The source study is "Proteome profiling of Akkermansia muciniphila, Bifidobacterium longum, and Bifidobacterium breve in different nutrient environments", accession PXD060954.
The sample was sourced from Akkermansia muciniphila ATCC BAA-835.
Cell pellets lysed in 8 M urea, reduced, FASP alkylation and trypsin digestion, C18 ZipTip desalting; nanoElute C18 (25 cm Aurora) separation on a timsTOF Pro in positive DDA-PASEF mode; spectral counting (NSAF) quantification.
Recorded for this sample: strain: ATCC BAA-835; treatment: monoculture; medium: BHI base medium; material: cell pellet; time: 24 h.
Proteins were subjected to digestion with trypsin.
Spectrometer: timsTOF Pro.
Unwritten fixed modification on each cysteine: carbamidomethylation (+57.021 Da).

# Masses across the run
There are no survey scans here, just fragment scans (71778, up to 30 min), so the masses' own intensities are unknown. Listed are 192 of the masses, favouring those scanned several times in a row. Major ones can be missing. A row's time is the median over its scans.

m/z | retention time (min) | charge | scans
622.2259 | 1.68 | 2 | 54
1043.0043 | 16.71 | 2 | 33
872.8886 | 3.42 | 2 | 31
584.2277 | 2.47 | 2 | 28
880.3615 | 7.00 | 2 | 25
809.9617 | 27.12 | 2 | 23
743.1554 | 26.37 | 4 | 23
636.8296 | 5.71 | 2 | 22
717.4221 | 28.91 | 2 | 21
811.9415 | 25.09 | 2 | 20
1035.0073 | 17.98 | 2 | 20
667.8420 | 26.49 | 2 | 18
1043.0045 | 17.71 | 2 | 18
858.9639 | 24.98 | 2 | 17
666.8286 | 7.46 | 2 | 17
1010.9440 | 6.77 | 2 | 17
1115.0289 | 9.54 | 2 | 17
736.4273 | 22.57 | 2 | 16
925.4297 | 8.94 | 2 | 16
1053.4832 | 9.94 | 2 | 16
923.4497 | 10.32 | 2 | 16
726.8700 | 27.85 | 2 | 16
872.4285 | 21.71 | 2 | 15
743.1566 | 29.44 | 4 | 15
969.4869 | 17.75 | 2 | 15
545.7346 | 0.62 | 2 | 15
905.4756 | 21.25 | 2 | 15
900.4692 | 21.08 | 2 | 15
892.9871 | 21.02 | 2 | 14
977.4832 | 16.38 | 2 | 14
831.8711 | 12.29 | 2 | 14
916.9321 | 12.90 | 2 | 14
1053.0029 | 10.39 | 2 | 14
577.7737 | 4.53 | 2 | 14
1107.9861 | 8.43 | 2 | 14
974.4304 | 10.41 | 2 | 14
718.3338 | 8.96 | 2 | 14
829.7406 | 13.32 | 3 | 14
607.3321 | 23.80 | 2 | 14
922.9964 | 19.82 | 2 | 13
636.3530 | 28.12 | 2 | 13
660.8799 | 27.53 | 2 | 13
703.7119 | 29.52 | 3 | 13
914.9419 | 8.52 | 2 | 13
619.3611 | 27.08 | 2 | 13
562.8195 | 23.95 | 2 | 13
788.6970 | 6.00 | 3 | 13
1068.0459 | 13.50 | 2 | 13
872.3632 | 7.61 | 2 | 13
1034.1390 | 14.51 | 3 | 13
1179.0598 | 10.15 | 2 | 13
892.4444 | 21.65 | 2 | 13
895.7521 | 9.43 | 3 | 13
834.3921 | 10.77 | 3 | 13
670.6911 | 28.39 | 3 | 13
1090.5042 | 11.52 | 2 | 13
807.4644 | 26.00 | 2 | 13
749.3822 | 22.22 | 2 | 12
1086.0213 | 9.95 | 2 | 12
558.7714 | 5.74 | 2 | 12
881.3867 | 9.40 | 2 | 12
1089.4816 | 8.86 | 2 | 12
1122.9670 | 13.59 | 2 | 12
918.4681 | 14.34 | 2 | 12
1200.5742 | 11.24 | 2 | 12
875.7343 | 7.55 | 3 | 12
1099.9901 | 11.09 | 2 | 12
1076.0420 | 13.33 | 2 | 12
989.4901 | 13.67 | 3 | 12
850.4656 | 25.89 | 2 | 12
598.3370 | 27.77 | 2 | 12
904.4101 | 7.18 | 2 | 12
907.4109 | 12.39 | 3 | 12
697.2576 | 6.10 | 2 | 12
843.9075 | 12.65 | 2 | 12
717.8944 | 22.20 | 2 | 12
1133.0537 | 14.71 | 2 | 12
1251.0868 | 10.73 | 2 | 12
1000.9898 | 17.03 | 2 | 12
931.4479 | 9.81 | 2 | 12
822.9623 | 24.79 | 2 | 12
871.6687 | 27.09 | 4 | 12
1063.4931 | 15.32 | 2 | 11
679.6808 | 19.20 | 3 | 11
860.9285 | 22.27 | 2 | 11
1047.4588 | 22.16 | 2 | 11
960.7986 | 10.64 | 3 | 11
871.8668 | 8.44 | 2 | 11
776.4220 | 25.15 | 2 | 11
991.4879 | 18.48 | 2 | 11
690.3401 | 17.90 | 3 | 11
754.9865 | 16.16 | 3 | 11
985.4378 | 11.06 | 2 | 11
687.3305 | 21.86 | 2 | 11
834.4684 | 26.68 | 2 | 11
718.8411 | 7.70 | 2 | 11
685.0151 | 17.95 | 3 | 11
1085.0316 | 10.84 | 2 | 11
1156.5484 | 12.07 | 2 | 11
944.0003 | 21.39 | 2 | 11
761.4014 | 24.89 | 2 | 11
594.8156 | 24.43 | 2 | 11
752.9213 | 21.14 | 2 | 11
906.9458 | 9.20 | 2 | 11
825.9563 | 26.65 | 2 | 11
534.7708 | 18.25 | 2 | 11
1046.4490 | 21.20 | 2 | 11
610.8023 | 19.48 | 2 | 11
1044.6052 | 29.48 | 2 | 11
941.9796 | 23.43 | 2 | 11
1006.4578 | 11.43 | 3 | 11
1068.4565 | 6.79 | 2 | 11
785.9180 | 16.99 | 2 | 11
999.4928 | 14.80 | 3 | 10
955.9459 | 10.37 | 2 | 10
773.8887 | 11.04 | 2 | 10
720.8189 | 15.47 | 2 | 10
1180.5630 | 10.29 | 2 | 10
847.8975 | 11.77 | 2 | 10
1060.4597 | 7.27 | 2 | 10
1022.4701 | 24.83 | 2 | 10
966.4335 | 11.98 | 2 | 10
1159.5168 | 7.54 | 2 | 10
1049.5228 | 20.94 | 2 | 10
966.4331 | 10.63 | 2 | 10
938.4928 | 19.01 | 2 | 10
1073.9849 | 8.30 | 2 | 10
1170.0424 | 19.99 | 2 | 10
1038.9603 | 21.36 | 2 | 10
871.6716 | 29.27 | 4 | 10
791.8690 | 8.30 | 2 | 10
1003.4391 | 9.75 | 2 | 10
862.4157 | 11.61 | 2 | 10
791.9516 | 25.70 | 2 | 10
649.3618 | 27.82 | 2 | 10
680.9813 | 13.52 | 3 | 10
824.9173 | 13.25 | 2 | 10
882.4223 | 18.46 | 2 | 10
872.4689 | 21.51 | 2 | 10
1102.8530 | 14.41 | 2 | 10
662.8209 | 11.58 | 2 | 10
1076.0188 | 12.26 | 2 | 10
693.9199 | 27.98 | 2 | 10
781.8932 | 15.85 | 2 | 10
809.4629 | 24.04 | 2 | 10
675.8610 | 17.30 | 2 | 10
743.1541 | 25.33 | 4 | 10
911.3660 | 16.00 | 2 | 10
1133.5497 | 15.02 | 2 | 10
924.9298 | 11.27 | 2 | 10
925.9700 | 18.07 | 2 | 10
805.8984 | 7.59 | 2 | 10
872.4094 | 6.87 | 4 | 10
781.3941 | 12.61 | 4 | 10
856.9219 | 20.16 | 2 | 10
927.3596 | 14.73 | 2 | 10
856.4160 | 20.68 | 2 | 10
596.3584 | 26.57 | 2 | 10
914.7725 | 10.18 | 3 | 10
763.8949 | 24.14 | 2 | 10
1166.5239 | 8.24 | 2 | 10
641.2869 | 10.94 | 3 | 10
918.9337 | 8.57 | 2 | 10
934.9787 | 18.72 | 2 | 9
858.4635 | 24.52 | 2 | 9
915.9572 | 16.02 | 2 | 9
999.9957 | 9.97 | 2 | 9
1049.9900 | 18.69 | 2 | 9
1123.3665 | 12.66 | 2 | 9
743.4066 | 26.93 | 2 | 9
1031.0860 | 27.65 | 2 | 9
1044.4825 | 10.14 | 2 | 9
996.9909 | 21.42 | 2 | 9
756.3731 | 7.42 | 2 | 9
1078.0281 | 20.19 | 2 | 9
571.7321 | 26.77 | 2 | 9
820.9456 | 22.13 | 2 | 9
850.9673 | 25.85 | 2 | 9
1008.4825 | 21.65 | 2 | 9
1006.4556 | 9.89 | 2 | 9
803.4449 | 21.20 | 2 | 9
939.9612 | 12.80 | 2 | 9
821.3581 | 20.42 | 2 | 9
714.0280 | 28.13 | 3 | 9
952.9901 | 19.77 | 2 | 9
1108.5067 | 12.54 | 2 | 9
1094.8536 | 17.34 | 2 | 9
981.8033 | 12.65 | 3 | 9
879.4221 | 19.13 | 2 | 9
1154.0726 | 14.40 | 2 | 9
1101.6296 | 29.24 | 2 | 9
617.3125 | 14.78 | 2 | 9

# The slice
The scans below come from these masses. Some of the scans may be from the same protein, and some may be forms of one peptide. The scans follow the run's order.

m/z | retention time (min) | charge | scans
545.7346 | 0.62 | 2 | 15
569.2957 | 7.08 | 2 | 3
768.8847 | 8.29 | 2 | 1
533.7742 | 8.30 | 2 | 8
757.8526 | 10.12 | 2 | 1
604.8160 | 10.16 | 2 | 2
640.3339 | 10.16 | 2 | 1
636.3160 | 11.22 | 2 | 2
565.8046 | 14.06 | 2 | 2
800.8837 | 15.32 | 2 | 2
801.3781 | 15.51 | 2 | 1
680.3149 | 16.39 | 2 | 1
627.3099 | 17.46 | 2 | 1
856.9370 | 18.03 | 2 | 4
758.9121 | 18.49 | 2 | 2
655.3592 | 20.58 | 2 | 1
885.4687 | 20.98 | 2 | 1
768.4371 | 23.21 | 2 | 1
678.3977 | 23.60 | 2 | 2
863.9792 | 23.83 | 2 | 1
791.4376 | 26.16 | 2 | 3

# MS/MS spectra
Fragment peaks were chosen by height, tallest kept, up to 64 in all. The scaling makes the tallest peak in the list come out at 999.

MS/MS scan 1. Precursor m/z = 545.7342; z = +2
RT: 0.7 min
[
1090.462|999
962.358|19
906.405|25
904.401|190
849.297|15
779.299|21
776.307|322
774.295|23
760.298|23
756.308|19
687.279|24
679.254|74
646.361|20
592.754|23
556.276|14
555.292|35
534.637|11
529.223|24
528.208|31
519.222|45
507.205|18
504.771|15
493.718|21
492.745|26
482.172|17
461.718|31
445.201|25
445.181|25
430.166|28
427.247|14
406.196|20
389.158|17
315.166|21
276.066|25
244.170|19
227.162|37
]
Proposed peptide: GEKPCDCPK, 99%
From: Metallothionein (Amuc_1311, B2URQ0)
Peak assignments:
* 315.166 = b3
* 519.222 = y4
* 679.254 = y5
* 687.279 = b6
* 776.307 = y6
* 904.401 = y7
* 1090.462 = prec

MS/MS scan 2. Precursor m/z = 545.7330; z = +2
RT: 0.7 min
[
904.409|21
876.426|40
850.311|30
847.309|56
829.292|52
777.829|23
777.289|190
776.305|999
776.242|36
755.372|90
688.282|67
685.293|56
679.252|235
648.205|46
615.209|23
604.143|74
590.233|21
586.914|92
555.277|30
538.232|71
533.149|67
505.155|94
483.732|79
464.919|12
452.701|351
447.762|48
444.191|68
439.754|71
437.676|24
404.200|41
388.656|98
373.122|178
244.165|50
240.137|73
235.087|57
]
The same precursor as scan 1 and at about the same time. Shared peaks include scan 1's y5, y6 and y7.
Proposed peptide: GEKPCDCPK, 99%
From: Metallothionein (Amuc_1311, B2URQ0)
Peak assignments:
* 244.165 = y2
* 388.656 = y6(2+)
* 404.200 = y3
* 444.191 = y7-17(2+)
* 452.701 = y7(2+)
* 533.149 = int(PCDC)
* 679.252 = y5
* 776.305 = y6
* 829.292 = b7-18
* 847.309 = b7
* 904.409 = y7

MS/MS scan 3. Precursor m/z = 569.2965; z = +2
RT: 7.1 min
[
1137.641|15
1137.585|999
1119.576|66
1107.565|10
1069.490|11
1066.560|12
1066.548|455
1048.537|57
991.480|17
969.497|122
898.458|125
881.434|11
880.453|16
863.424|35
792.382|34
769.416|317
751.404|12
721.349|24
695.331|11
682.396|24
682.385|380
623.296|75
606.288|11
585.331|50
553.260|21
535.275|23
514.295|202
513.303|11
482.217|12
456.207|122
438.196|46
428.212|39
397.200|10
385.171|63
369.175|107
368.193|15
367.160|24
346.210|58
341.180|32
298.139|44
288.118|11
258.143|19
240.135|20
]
Proposed peptide: APAESPAPAAQK, 99%
From: Metallothionein (Amuc_1311, B2URQ0)
Peak assignments:
* 240.135 = b3
* 258.143 = y2-17
* 288.118 = int(AES)
* 298.139 = int(PAE)
* 341.180 = a4
* 346.210 = y3
* 368.193 = int(PAAQ)
* 369.175 = b4
* 385.171 = int(PAES)
* 428.212 = a5
* 438.196 = b5-18
* 456.207 = b5
* 514.295 = y5
* 553.260 = b6
* 585.331 = y6
* 606.288 = b7-18
* 682.385 = y7
* 721.349 = b8
* 751.404 = y8-18
* 769.416 = y8
* 792.382 = b9
* 863.424 = b10
* 880.453 = y9-18
* 881.434 = y9-17
* 898.458 = y9
* 969.497 = y10
* 991.480 = b11
* 1048.537 = y11-18
* 1066.548 = y11
* 1137.585 = prec

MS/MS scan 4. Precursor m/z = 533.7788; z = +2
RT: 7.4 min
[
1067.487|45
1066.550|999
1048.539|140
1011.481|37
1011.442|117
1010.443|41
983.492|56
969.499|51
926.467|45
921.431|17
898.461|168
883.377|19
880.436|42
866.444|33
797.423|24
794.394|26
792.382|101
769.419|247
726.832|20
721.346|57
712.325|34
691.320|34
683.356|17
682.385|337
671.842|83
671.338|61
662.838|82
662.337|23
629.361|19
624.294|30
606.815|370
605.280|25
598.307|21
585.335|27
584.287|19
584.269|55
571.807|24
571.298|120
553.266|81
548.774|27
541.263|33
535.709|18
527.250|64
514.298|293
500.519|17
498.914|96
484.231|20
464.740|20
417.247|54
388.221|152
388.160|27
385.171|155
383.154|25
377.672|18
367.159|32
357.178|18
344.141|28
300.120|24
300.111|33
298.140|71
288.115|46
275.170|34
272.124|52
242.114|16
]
Compared with scan 3, this peptide measures about 71.04 Da lighter. The peaks in common include scan 3's y5, y6, y7, y8, y9 and y10. Moved by the same mass: that scan's b4 to 298.140 (b3 here), b5 to 385.171 (b4 here), b9 to 721.346 (b8 here), b10 to 792.382 (b9 here), y3 to 275.170 (y2 here).
Proposed peptide: PAESPAPAAQK, 99%
From: Metallothionein (Amuc_1311, B2URQ0)
Peak assignments:
* 275.170 = y2
* 298.140 = b3
* 357.178 = a4
* 367.159 = b4-18
* 385.171 = b4
* 417.247 = y4
* 514.298 = y5
* 553.266 = b6
* 585.335 = y6
* 682.385 = y7
* 721.346 = b8
* 769.419 = y8
* 792.382 = b9
* 880.436 = y9-18
* 898.461 = y9
* 969.499 = y10
* 1066.550 = prec

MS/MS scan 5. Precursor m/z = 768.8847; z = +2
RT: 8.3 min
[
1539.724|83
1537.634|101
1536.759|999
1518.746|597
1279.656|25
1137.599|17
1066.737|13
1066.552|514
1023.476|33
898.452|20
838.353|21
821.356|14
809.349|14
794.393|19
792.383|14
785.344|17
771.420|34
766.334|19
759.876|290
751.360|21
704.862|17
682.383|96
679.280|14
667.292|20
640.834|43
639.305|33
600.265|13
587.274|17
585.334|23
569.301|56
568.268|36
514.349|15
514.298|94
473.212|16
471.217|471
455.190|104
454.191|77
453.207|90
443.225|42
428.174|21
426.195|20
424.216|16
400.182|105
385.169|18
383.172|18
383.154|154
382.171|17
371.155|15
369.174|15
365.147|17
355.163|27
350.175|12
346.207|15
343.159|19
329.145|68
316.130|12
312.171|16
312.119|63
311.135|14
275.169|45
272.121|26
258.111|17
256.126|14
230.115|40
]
Against scan 3, the neutral mass is about 399.18 Da heavier. The peaks in common include that scan's y3, y5, y6, y7, y9 and y11. Shifted by that mass: scan 3's b3 to 639.305 (b7 here).
Proposed peptide: QEAAAPAESPAPAAQK, 99%
From: Metallothionein (Amuc_1311, B2URQ0)
Peak assignments:
* 230.115 = a2
* 256.126 = int(SPA)
* 258.111 = b2
* 272.121 = int(EAA)
* 275.169 = y2
* 311.135 = b3-18
* 312.119 = b3-17
* 329.145 = b3
* 343.159 = int(EAAA)
* 346.207 = y3
* 369.174 = int(APAE)
* 382.171 = b4-18
* 383.154 = b4-17
* 385.169 = int(PAES)
* 400.182 = b4
* 443.225 = a5
* 453.207 = b5-18
* 454.191 = b5-17
* 471.217 = b5
* 514.298 = y5
* 568.268 = b6
* 569.301 = y12(2+)
* 585.334 = y6
* 639.305 = b7
* 682.383 = y7
* 704.862 = y15(2+)
* 759.876 = prec-18(2+)
* 838.353 = b9-17
* 898.452 = y9
* 1023.476 = b11
* 1066.552 = y11
* 1137.599 = y12
* 1279.656 = y14
* 1536.759 = prec

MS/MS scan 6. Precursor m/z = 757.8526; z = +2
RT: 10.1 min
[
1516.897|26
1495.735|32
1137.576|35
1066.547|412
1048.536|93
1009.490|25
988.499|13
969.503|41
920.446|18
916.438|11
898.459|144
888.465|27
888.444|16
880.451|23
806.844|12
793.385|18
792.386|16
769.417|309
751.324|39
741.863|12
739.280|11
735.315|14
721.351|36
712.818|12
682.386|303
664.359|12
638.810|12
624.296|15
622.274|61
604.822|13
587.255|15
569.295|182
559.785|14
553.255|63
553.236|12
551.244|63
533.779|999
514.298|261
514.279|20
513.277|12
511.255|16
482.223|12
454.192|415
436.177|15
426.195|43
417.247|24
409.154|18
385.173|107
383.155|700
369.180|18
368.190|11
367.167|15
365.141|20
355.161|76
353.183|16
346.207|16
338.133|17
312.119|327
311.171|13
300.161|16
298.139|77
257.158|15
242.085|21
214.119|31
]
Compared with scan 4, the neutral mass is about 448.15 Da heavier. The peaks in common include scan 4's b3, b4, b6, b8 and b9.
Proposed peptide: PAESPAPAAQKCCK, 75%
From: Metallothionein (Amuc_1311, B2URQ0), if the peptide is right
Peak assignments:
* 298.139 = b3
* 385.173 = b4
* 482.223 = b5
* 553.255 = b6
* 721.351 = b8
* 792.386 = b9
* 920.446 = b10
* 1048.536 = b11

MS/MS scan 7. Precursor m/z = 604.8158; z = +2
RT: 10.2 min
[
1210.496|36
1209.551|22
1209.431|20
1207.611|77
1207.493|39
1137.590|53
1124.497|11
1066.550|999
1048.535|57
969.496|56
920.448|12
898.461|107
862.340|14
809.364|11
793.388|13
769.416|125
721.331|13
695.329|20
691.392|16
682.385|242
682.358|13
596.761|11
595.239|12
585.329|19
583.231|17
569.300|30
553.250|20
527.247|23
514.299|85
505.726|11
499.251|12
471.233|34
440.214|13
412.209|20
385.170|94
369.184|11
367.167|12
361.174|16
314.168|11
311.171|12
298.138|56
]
Relative to scan 3, the neutral mass is about 71.04 Da heavier. The peaks in common include that scan's y5, y6, y7, y8, y9, y10 and y11. Moved by the same mass: scan 3's b3 to 311.171 (b4 here), b4 to 440.214 (b5 here), b5 to 527.247 (b6 here).
Proposed peptide: AAPAESPAPAAQK, 99%
From: Metallothionein (Amuc_1311, B2URQ0)
Peak assignments:
* 298.138 = int(PAE)
* 311.171 = b4
* 385.170 = int(PAES)
* 440.214 = b5
* 499.251 = a6
* 514.299 = y5
* 527.247 = b6
* 569.300 = y12(2+)
* 585.329 = y6
* 682.385 = y7
* 695.329 = b8
* 769.416 = y8
* 898.461 = y9
* 969.496 = y10
* 1048.535 = y11-18
* 1066.550 = y11
* 1137.590 = y12

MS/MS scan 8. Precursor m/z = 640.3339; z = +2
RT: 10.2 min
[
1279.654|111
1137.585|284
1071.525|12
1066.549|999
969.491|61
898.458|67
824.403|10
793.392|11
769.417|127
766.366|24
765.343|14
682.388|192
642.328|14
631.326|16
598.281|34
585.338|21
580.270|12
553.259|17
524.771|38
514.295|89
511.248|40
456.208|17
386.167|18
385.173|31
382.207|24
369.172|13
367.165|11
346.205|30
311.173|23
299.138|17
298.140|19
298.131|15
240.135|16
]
Compared with scan 7, the neutral mass is about 71.04 Da heavier. The peaks in common include scan 7's y5, y6, y7, y8, y9, y10, y11 and y12. Moved by the same mass: scan 7's b4 to 382.207 (b5 here), b5 to 511.248 (b6 here), b6 to 598.281 (b7 here), b8 to 766.366 (b9 here).
Proposed peptide: AAAPAESPAPAAQK, 99%
From: Metallothionein (Amuc_1311, B2URQ0)
Peak assignments:
* 240.135 = int(AAP)
* 298.140 = int(PAE)
* 311.173 = b4
* 346.205 = y3
* 369.172 = int(APAE)
* 382.207 = b5
* 385.173 = int(PAES)
* 511.248 = b6
* 514.295 = y5
* 524.771 = y11-18(2+)
* 553.259 = int(PAESPA)
* 580.270 = b7-18
* 585.338 = y6
* 598.281 = b7
* 631.326 = prec-18(2+)
* 682.388 = y7
* 766.366 = b9
* 769.417 = y8
* 898.458 = y9
* 969.491 = y10
* 1066.549 = y11
* 1137.585 = y12
* 1279.654 = prec

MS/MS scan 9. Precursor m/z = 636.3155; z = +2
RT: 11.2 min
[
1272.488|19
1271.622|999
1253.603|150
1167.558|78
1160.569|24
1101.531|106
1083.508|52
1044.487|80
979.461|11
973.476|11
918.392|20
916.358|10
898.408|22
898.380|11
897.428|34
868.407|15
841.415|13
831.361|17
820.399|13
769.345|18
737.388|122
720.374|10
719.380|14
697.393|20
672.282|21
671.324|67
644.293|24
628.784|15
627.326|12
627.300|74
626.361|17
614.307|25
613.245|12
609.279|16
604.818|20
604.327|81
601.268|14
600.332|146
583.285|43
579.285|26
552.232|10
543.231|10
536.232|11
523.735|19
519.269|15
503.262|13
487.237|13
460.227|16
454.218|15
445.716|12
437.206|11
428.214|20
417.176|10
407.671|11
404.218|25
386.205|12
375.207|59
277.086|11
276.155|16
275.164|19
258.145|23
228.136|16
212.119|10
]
Proposed peptide: NIFCHPVQEK, 90%
From: Regulatory protein GntR HTH (Amuc_1673, B2UM47)
Peak assignments:
* 228.136 = b2
* 258.145 = y2-18
* 276.155 = y2
* 375.207 = b3
* 386.205 = y3-18
* 404.218 = y3
* 579.285 = y9(2+)
* 600.332 = y5
* 627.300 = prec-18(2+)
* 644.293 = a5
* 672.282 = b5
* 719.380 = y6-18
* 720.374 = y6-17
* 737.388 = y6
* 769.345 = b6
* 868.407 = b7
* 897.428 = y7
* 979.461 = b8-17
* 1044.487 = y8
* 1271.622 = prec
Looks chimeric with: GLGGASCGPGPMGR (2+), giving y6 614.307, y7 671.324, y8 831.361, y9 918.392

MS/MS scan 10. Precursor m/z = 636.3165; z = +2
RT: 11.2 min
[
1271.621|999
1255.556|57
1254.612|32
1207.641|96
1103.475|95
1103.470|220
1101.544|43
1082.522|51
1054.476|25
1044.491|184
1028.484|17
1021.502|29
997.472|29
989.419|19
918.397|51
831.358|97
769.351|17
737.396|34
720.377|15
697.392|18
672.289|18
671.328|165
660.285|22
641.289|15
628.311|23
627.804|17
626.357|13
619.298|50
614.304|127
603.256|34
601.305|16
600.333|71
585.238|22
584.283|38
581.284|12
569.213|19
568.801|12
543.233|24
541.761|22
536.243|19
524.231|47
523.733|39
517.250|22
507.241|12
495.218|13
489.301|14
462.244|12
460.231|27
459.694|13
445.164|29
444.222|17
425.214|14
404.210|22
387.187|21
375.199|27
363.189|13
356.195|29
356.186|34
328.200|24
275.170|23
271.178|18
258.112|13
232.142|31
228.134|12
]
Same precursor as scan 9 and at about the same time. Shared peaks include that scan's b2, b3, b5, b6, y3, y5, y6 and y8.
Proposed peptide: NIFCHPVQEK, 90%
From: Regulatory protein GntR HTH (Amuc_1673, B2UM47)
Peak assignments:
* 228.134 = b2
* 375.199 = b3
* 387.187 = y3-17
* 404.210 = y3
* 600.333 = y5
* 627.804 = prec-17(2+)
* 628.311 = prec-17(2+)+i
* 672.289 = b5
* 720.377 = y6-17
* 737.396 = y6
* 769.351 = b6
* 1044.491 = y8
* 1271.621 = prec
Looks chimeric with: GLGGASCGPGPMGR (2+), giving y2 232.142, y4 460.231, y5 517.250, b7 603.256, y6 614.304, y7 671.328, y8 831.358, y12 1103.470

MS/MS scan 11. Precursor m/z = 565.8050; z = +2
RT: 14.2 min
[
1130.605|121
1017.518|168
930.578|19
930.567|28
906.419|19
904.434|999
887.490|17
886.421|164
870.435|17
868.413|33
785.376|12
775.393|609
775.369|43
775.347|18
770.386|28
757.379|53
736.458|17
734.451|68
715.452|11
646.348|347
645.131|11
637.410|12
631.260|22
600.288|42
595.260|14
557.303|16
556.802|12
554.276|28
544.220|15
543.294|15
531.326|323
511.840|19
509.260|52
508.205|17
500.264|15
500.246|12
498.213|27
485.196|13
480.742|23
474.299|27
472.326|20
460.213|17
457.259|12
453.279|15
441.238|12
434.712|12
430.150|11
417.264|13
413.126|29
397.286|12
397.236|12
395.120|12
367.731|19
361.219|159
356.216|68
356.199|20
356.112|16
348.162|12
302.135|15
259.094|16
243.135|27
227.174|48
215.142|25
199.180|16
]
Proposed peptide: ILEEDGISVR, 99%
From: Regulatory protein GntR HTH (Amuc_1673, B2UM47)
Peak assignments:
* 199.180 = a2
* 227.174 = b2
* 243.135 = int(LE)
* 259.094 = int(EE)
* 356.216 = b3
* 361.219 = y3
* 474.299 = y4
* 500.264 = y9-18(2+)
* 509.260 = y9(2+)
* 531.326 = y5
* 556.802 = prec-18(2+)
* 600.288 = b5
* 646.348 = y6
* 757.379 = y7-18
* 770.386 = b7
* 775.393 = y7
* 886.421 = y8-18
* 904.434 = y8
* 1017.518 = y9
* 1130.605 = prec

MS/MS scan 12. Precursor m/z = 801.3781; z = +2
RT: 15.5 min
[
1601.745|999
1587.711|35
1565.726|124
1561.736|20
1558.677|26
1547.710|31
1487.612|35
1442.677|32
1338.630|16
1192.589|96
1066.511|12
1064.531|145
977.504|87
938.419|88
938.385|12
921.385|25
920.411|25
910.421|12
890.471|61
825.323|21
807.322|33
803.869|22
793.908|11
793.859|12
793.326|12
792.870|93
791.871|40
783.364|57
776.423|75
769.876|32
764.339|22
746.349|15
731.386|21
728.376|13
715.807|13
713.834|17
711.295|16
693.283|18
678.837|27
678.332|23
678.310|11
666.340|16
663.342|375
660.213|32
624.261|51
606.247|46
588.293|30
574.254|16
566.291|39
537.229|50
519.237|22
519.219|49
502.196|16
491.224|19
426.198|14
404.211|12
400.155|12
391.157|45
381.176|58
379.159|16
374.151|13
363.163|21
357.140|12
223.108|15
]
Proposed peptide: GTSYQSSNLPYLDR via the M+1 peak, 90%
From: Regulatory protein GntR HTH (Amuc_1673, B2UM47)
Peak assignments:
* 379.159 = int(SYQ)
* 391.157 = b4-18
* 519.219 = b5-18
* 537.229 = b5
* 566.291 = y4
* 588.293 = y10-17(2+)
* 606.247 = b6-18
* 624.261 = b6
* 663.342 = y5
* 678.332 = y11(2+)
* 678.837 = y11(2+)+i
* 693.283 = b7-18
* 711.295 = b7
* 776.423 = y6
* 791.871 = prec-18(2+)
* 807.322 = b8-18
* 890.471 = y7
* 910.421 = a9
* 920.411 = b9-18
* 921.385 = b9-17
* 938.419 = b9
* 977.504 = y8
* 1064.531 = y9
* 1192.589 = y10
* 1338.630 = y11-17
* 1442.677 = y12

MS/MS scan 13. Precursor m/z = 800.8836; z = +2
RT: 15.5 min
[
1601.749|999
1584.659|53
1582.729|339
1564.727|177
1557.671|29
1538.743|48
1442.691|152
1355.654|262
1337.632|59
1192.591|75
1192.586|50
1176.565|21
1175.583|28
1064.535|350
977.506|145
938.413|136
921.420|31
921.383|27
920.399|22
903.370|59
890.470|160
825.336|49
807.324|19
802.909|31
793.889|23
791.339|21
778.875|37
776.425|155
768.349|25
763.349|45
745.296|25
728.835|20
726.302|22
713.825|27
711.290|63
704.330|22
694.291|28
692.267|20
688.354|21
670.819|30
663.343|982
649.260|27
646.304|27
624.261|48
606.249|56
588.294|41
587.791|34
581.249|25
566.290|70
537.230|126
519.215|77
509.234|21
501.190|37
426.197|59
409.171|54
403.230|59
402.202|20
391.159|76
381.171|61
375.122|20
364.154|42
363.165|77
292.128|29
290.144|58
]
Proposed peptide: GTSYQSSNLPYLDR, 99%
From: Regulatory protein GntR HTH (Amuc_1673, B2UM47)
Peak assignments:
* 290.144 = y2
* 292.128 = int(YQ)
* 391.159 = b4-18
* 403.230 = y3
* 409.171 = b4
* 509.234 = a5
* 519.215 = b5-18
* 537.230 = b5
* 566.290 = y4
* 587.791 = y10-18(2+)
* 588.294 = y10-17(2+)
* 606.249 = b6-18
* 624.261 = b6
* 663.343 = y5
* 711.290 = b7
* 776.425 = y6
* 807.324 = b8-18
* 825.336 = b8
* 890.470 = y7
* 920.399 = b9-18
* 921.383 = b9-17
* 938.413 = b9
* 977.506 = y8
* 1064.535 = y9
* 1192.591 = y10
* 1337.632 = y11-18
* 1355.654 = y11
* 1442.691 = y12

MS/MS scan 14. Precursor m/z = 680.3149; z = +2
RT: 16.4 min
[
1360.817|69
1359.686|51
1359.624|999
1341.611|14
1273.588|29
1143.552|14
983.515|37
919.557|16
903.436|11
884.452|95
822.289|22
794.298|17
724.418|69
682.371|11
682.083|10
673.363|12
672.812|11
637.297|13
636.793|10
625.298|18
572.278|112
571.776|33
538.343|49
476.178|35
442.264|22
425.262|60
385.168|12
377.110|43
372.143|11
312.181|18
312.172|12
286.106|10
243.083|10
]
Proposed peptide: SECVCWILHR, 99%
From: Regulatory protein GntR HTH (Amuc_1673, B2UM47)
Peak assignments:
* 312.181 = y2
* 377.110 = b3
* 425.262 = y3
* 476.178 = b4
* 538.343 = y4
* 572.278 = y8(2+)
* 636.793 = y9(2+)
* 637.297 = y9(2+)+i
* 724.418 = y5
* 822.289 = b6
* 884.452 = y6
* 983.515 = y7
* 1143.552 = y8
* 1359.624 = prec

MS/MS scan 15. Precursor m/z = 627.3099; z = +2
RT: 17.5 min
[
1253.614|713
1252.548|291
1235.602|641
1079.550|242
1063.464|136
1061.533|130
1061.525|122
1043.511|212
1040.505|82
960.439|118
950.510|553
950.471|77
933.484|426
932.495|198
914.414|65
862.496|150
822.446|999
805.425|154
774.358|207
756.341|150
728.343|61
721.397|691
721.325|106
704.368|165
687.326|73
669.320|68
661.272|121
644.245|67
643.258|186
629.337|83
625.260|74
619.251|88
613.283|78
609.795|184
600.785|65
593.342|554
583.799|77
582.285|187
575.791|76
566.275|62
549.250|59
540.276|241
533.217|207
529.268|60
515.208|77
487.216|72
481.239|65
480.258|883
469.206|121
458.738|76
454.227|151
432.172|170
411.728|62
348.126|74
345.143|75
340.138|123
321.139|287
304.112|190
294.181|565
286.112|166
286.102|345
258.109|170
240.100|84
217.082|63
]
Proposed peptide: SSEQTQLWFK, 99%
From: Regulatory protein GntR HTH (Amuc_1673, B2UM47)
Peak assignments:
* 217.082 = int(SE)
* 258.109 = int(EQ)
* 286.102 = b3-18
* 294.181 = y2
* 304.112 = b3
* 411.728 = y6(2+)
* 432.172 = b4
* 480.258 = y3
* 515.208 = b5-18
* 533.217 = b5
* 540.276 = y8(2+)
* 583.799 = y9(2+)
* 593.342 = y4
* 643.258 = b6-18
* 644.245 = b6-17
* 661.272 = b6
* 704.368 = y5-17
* 721.397 = y5
* 756.341 = b7-18
* 774.358 = b7
* 805.425 = y6-17
* 822.446 = y6
* 932.495 = y7-18
* 933.484 = y7-17
* 950.510 = y7
* 960.439 = b8
* 1061.533 = y8-18
* 1079.550 = y8
* 1253.614 = prec

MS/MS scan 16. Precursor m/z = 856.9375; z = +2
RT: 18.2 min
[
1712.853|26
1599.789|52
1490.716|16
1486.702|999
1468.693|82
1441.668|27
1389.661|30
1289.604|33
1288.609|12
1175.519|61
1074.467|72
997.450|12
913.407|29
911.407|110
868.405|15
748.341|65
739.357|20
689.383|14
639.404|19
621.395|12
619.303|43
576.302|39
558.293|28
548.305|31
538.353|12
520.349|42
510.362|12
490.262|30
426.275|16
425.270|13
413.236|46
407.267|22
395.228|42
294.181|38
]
Proposed peptide: LLPTITYYEENQTK, 99%
From: Regulatory protein GntR HTH (Amuc_1673, B2UM47)
Peak assignments:
* 407.267 = b4-18
* 413.236 = int(PTIT)
* 425.270 = b4
* 490.262 = y4
* 510.362 = a5
* 520.349 = b5-18
* 538.353 = b5
* 576.302 = int(PTITY)
* 619.303 = y5
* 621.395 = b6-18
* 639.404 = b6
* 748.341 = y6
* 911.407 = y7
* 1074.467 = y8
* 1175.519 = y9
* 1288.609 = y10
* 1389.661 = y11
* 1468.693 = y12-18
* 1486.702 = y12
* 1599.789 = y13

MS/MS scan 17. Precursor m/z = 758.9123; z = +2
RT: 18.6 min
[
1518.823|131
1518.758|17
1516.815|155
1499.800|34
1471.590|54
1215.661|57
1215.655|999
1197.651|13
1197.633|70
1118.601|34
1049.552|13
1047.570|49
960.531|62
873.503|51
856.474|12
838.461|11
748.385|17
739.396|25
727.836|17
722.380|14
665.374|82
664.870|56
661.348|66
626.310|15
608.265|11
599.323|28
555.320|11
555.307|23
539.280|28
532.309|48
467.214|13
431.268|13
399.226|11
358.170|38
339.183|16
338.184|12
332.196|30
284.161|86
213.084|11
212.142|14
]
Proposed peptide: TSLPASSLVETVANK, 99%
From: Regulatory protein GntR HTH (Amuc_1673, B2UM47)
Peak assignments:
* 284.161 = b3-18
* 332.196 = y3
* 399.226 = b4
* 431.268 = y4
* 532.309 = y5
* 539.280 = b6-18
* 599.323 = y12-18(2+)
* 626.310 = b7-18
* 661.348 = y6
* 664.870 = y13(2+)
* 665.374 = y13(2+)+i
* 739.396 = b8-18
* 838.461 = b9-18
* 856.474 = b9
* 873.503 = y8
* 960.531 = y9
* 1047.570 = y10
* 1118.601 = y11
* 1197.651 = y12-18
* 1215.661 = y12
* 1516.815 = prec

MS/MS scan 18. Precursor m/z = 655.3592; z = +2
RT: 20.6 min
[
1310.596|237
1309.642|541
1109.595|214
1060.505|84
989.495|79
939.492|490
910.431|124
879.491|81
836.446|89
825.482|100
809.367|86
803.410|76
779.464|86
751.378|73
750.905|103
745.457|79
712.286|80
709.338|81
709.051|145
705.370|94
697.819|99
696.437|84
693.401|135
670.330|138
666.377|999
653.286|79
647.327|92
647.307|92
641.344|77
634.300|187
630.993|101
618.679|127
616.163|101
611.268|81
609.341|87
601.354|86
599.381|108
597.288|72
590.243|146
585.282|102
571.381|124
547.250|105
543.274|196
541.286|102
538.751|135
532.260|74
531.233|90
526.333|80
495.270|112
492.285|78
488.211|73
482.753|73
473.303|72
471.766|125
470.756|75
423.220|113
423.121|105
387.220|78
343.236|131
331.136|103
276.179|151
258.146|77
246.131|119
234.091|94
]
Proposed peptide: TVGLCLPPDPLK, 90%
From: Regulatory protein GntR HTH (Amuc_1673, B2UM47)
Peak assignments:
* 258.146 = b3
* 423.220 = int(LPPD)
* 666.377 = y6
* 779.464 = y7
* 939.492 = y8
* 1109.595 = y10

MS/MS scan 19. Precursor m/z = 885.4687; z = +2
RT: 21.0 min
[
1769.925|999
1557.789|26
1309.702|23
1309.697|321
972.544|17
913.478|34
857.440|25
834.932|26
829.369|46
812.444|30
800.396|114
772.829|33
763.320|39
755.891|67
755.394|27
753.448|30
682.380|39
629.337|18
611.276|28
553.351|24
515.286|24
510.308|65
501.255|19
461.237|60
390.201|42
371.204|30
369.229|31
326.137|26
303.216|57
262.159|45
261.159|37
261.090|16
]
Proposed peptide: IFEAPWILGNNPDKR, 99%
From: Regulatory protein GntR HTH (Amuc_1673, B2UM47)
Peak assignments:
* 261.159 = b2
* 303.216 = y2
* 390.201 = b3
* 461.237 = b4
* 515.286 = y4
* 629.337 = y5
* 755.394 = y13(2+)
* 800.396 = y7
* 857.440 = b7
* 913.478 = y8
* 1309.702 = y11
* 1769.925 = prec

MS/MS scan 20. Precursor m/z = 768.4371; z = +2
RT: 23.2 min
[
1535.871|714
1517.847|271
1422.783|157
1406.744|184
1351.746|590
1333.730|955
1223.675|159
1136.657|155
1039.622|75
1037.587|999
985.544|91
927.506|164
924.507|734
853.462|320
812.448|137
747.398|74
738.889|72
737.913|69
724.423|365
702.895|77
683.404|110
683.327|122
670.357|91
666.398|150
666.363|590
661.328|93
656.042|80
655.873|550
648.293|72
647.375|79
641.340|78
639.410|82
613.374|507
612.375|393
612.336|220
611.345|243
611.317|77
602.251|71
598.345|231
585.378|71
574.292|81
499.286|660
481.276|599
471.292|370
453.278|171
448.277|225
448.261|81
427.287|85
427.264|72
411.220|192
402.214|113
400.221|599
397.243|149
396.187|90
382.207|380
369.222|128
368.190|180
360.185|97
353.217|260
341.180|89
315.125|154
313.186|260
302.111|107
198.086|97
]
Proposed peptide: LAQSVLAEIYTISK, 99%
From: Regulatory protein GntR HTH (Amuc_1673, B2UM47)
Peak assignments:
* 313.186 = b3
* 382.207 = b4-18
* 400.221 = b4
* 448.277 = y4
* 471.292 = a5
* 481.276 = b5-18
* 499.286 = b5
* 611.345 = y5
* 612.375 = b6
* 683.404 = b7
* 702.895 = y13-18(2+)
* 724.423 = y6
* 812.448 = b8
* 853.462 = y7
* 924.507 = y8
* 1037.587 = y9
* 1136.657 = y10
* 1223.675 = y11
* 1333.730 = y12-18
* 1351.746 = y12
* 1422.783 = y13
* 1535.871 = prec

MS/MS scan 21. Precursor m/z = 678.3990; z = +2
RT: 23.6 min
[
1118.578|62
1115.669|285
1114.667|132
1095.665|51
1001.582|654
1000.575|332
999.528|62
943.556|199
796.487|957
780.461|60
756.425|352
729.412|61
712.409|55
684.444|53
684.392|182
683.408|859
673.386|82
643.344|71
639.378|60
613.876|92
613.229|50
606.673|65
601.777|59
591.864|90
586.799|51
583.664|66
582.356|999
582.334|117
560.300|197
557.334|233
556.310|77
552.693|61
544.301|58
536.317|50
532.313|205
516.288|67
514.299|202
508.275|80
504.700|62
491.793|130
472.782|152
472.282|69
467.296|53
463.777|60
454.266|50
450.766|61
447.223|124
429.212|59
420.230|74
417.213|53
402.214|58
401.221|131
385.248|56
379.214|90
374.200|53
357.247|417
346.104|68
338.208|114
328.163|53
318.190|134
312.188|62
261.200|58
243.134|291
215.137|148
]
Proposed peptide: EILGFLTPQPLK, 99%
From: Regulatory protein GntR HTH (Amuc_1673, B2UM47)
Peak assignments:
* 215.137 = a2
* 243.134 = b2
* 312.188 = int(LTP)
* 338.208 = b3-18
* 357.247 = y3
* 467.296 = y4-18
* 472.282 = y8(2+)
* 532.313 = a5
* 557.334 = y10(2+)
* 560.300 = b5
* 582.356 = y5
* 613.876 = y11(2+)
* 673.386 = b6
* 683.408 = y6
* 756.425 = b7-18
* 796.487 = y7
* 943.556 = y8
* 1000.575 = y9

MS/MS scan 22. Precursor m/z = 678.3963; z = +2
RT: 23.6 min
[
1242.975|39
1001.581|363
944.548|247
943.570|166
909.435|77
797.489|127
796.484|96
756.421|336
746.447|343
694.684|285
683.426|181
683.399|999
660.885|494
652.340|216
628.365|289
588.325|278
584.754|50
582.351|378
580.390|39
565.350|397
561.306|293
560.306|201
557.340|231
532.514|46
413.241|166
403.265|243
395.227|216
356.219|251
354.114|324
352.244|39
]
Same precursor as scan 21 and at about the same time. The peaks in common include scan 21's b5, y5, y6, y7, y8 and y10(2+).
Proposed peptide: EILGFLTPQPLK, 99%
From: Regulatory protein GntR HTH (Amuc_1673, B2UM47)
Peak assignments:
* 356.219 = b3
* 395.227 = b4-18
* 413.241 = b4
* 557.340 = y10(2+)
* 560.306 = b5
* 582.351 = y5
* 683.399 = y6
* 756.421 = b7-18
* 796.484 = y7
* 943.570 = y8

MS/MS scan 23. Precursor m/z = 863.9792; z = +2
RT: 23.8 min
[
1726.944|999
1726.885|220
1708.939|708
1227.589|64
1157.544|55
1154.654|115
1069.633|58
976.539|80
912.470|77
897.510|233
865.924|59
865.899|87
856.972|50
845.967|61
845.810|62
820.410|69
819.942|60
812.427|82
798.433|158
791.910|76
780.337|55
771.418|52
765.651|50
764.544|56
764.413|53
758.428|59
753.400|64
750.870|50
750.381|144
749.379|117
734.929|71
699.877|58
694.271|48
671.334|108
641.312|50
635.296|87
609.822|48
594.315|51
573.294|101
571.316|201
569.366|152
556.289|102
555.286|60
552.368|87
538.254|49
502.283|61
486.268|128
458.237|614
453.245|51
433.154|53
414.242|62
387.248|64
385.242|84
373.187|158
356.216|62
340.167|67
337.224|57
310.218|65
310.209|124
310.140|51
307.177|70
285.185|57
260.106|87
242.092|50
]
Proposed peptide: QMILSGSLVNILPGER, 99%
From: Regulatory protein GntR HTH (Amuc_1673, B2UM47)
Peak assignments:
* 242.092 = b2-18
* 260.106 = b2
* 373.187 = b3
* 458.237 = y4
* 486.268 = b4
* 555.286 = b5-18
* 556.289 = b5-17
* 571.316 = y5
* 573.294 = b5
* 798.433 = y7
* 812.427 = b8-18
* 897.510 = y8
* 912.470 = b9-17
* 1154.654 = y11
* 1726.944 = prec
Looks chimeric with: SAILLAGMFADGTTTVR (2+), giving b4 385.242, b6 569.366, y7 749.379, y8 820.410

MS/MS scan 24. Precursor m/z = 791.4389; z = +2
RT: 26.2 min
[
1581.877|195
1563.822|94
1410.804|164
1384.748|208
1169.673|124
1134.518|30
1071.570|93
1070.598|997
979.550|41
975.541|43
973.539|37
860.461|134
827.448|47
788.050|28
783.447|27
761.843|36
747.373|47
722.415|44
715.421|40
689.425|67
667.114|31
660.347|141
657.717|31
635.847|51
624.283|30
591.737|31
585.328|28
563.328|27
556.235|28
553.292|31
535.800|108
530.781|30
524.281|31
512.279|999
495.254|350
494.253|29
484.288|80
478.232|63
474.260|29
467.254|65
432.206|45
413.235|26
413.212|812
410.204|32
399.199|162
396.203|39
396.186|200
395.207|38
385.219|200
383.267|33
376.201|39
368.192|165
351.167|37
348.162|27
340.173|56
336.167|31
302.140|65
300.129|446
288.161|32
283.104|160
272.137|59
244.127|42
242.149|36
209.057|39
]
Proposed peptide: GNQIVPILSWVEAR, 50%; or GNQIVPLLSWVEAR, 50%
Mass alone cannot separate the I and L versions.
From: Regulatory protein GntR HTH (Amuc_1673, B2UM47)
Peak assignments (top candidate):
* 242.149 = int(QI)
* 272.137 = a3
* 283.104 = b3-17
* 300.129 = b3
* 385.219 = a4
* 395.207 = b4-18
* 396.186 = b4-17
* 413.212 = b4
* 474.260 = y4
* 484.288 = a5
* 495.254 = b5-17
* 512.279 = b5
* 535.800 = y9(2+)
* 585.328 = y10(2+)
* 660.347 = y5
* 722.415 = b7
* 747.373 = y6
* 860.461 = y7
* 973.539 = y8
* 1070.598 = y9
* 1169.673 = y10
* 1410.804 = y12

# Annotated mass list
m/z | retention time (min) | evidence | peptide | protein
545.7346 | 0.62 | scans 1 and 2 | GEKPCDCPK | Metallothionein (B2URQ0)
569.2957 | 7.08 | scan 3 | APAESPAPAAQK | Metallothionein (B2URQ0)
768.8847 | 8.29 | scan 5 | QEAAAPAESPAPAAQK | Metallothionein (B2URQ0)
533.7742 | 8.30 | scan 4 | PAESPAPAAQK | Metallothionein (B2URQ0)
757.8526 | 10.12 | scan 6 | PAESPAPAAQKCCK (uncertain) | Metallothionein (B2URQ0), if the peptide is right
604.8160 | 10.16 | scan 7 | AAPAESPAPAAQK | Metallothionein (B2URQ0)
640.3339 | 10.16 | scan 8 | AAAPAESPAPAAQK | Metallothionein (B2URQ0)
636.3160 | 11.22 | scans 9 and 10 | NIFCHPVQEK | Regulatory protein GntR HTH (B2UM47)
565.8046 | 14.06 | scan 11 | ILEEDGISVR | Regulatory protein GntR HTH (B2UM47)
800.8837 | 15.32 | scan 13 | GTSYQSSNLPYLDR | Regulatory protein GntR HTH (B2UM47)
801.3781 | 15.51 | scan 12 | GTSYQSSNLPYLDR via the M+1 peak | Regulatory protein GntR HTH (B2UM47)
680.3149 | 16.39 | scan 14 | SECVCWILHR | Regulatory protein GntR HTH (B2UM47)
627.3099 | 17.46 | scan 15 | SSEQTQLWFK | Regulatory protein GntR HTH (B2UM47)
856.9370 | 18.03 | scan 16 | LLPTITYYEENQTK | Regulatory protein GntR HTH (B2UM47)
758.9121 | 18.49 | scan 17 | TSLPASSLVETVANK | Regulatory protein GntR HTH (B2UM47)
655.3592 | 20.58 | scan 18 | TVGLCLPPDPLK | Regulatory protein GntR HTH (B2UM47)
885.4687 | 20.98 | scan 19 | IFEAPWILGNNPDKR | Regulatory protein GntR HTH (B2UM47)
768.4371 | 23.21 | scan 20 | LAQSVLAEIYTISK | Regulatory protein GntR HTH (B2UM47)
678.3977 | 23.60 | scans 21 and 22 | EILGFLTPQPLK | Regulatory protein GntR HTH (B2UM47)
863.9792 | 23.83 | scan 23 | QMILSGSLVNILPGER | Regulatory protein GntR HTH (B2UM47)
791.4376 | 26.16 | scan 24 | GNQIVPILSWVEAR (I or L uncertain) | Regulatory protein GntR HTH (B2UM47)

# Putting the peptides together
- Scans 1, 2, 3, 4, 5, 7 and 8: 6 peptides of Metallothionein (Amuc_1311, B2URQ0). These scans cover residues 21-36 and 65-73 of its 80 residues. Scan 6 may belong here too.
- Scans 9, 10, 11, 12, 13, 14, 15, 16, 17, 18, 19, 20, 21, 22, 23 and 24: 13 peptides of Regulatory protein GntR HTH (Amuc_1673, B2UM47). These scans cover residues 2-16, 19-34, 82-91, 93-104, 106-144, 152-171, 181-194, 214-225, 278-291 and 313-326 of its 366 residues.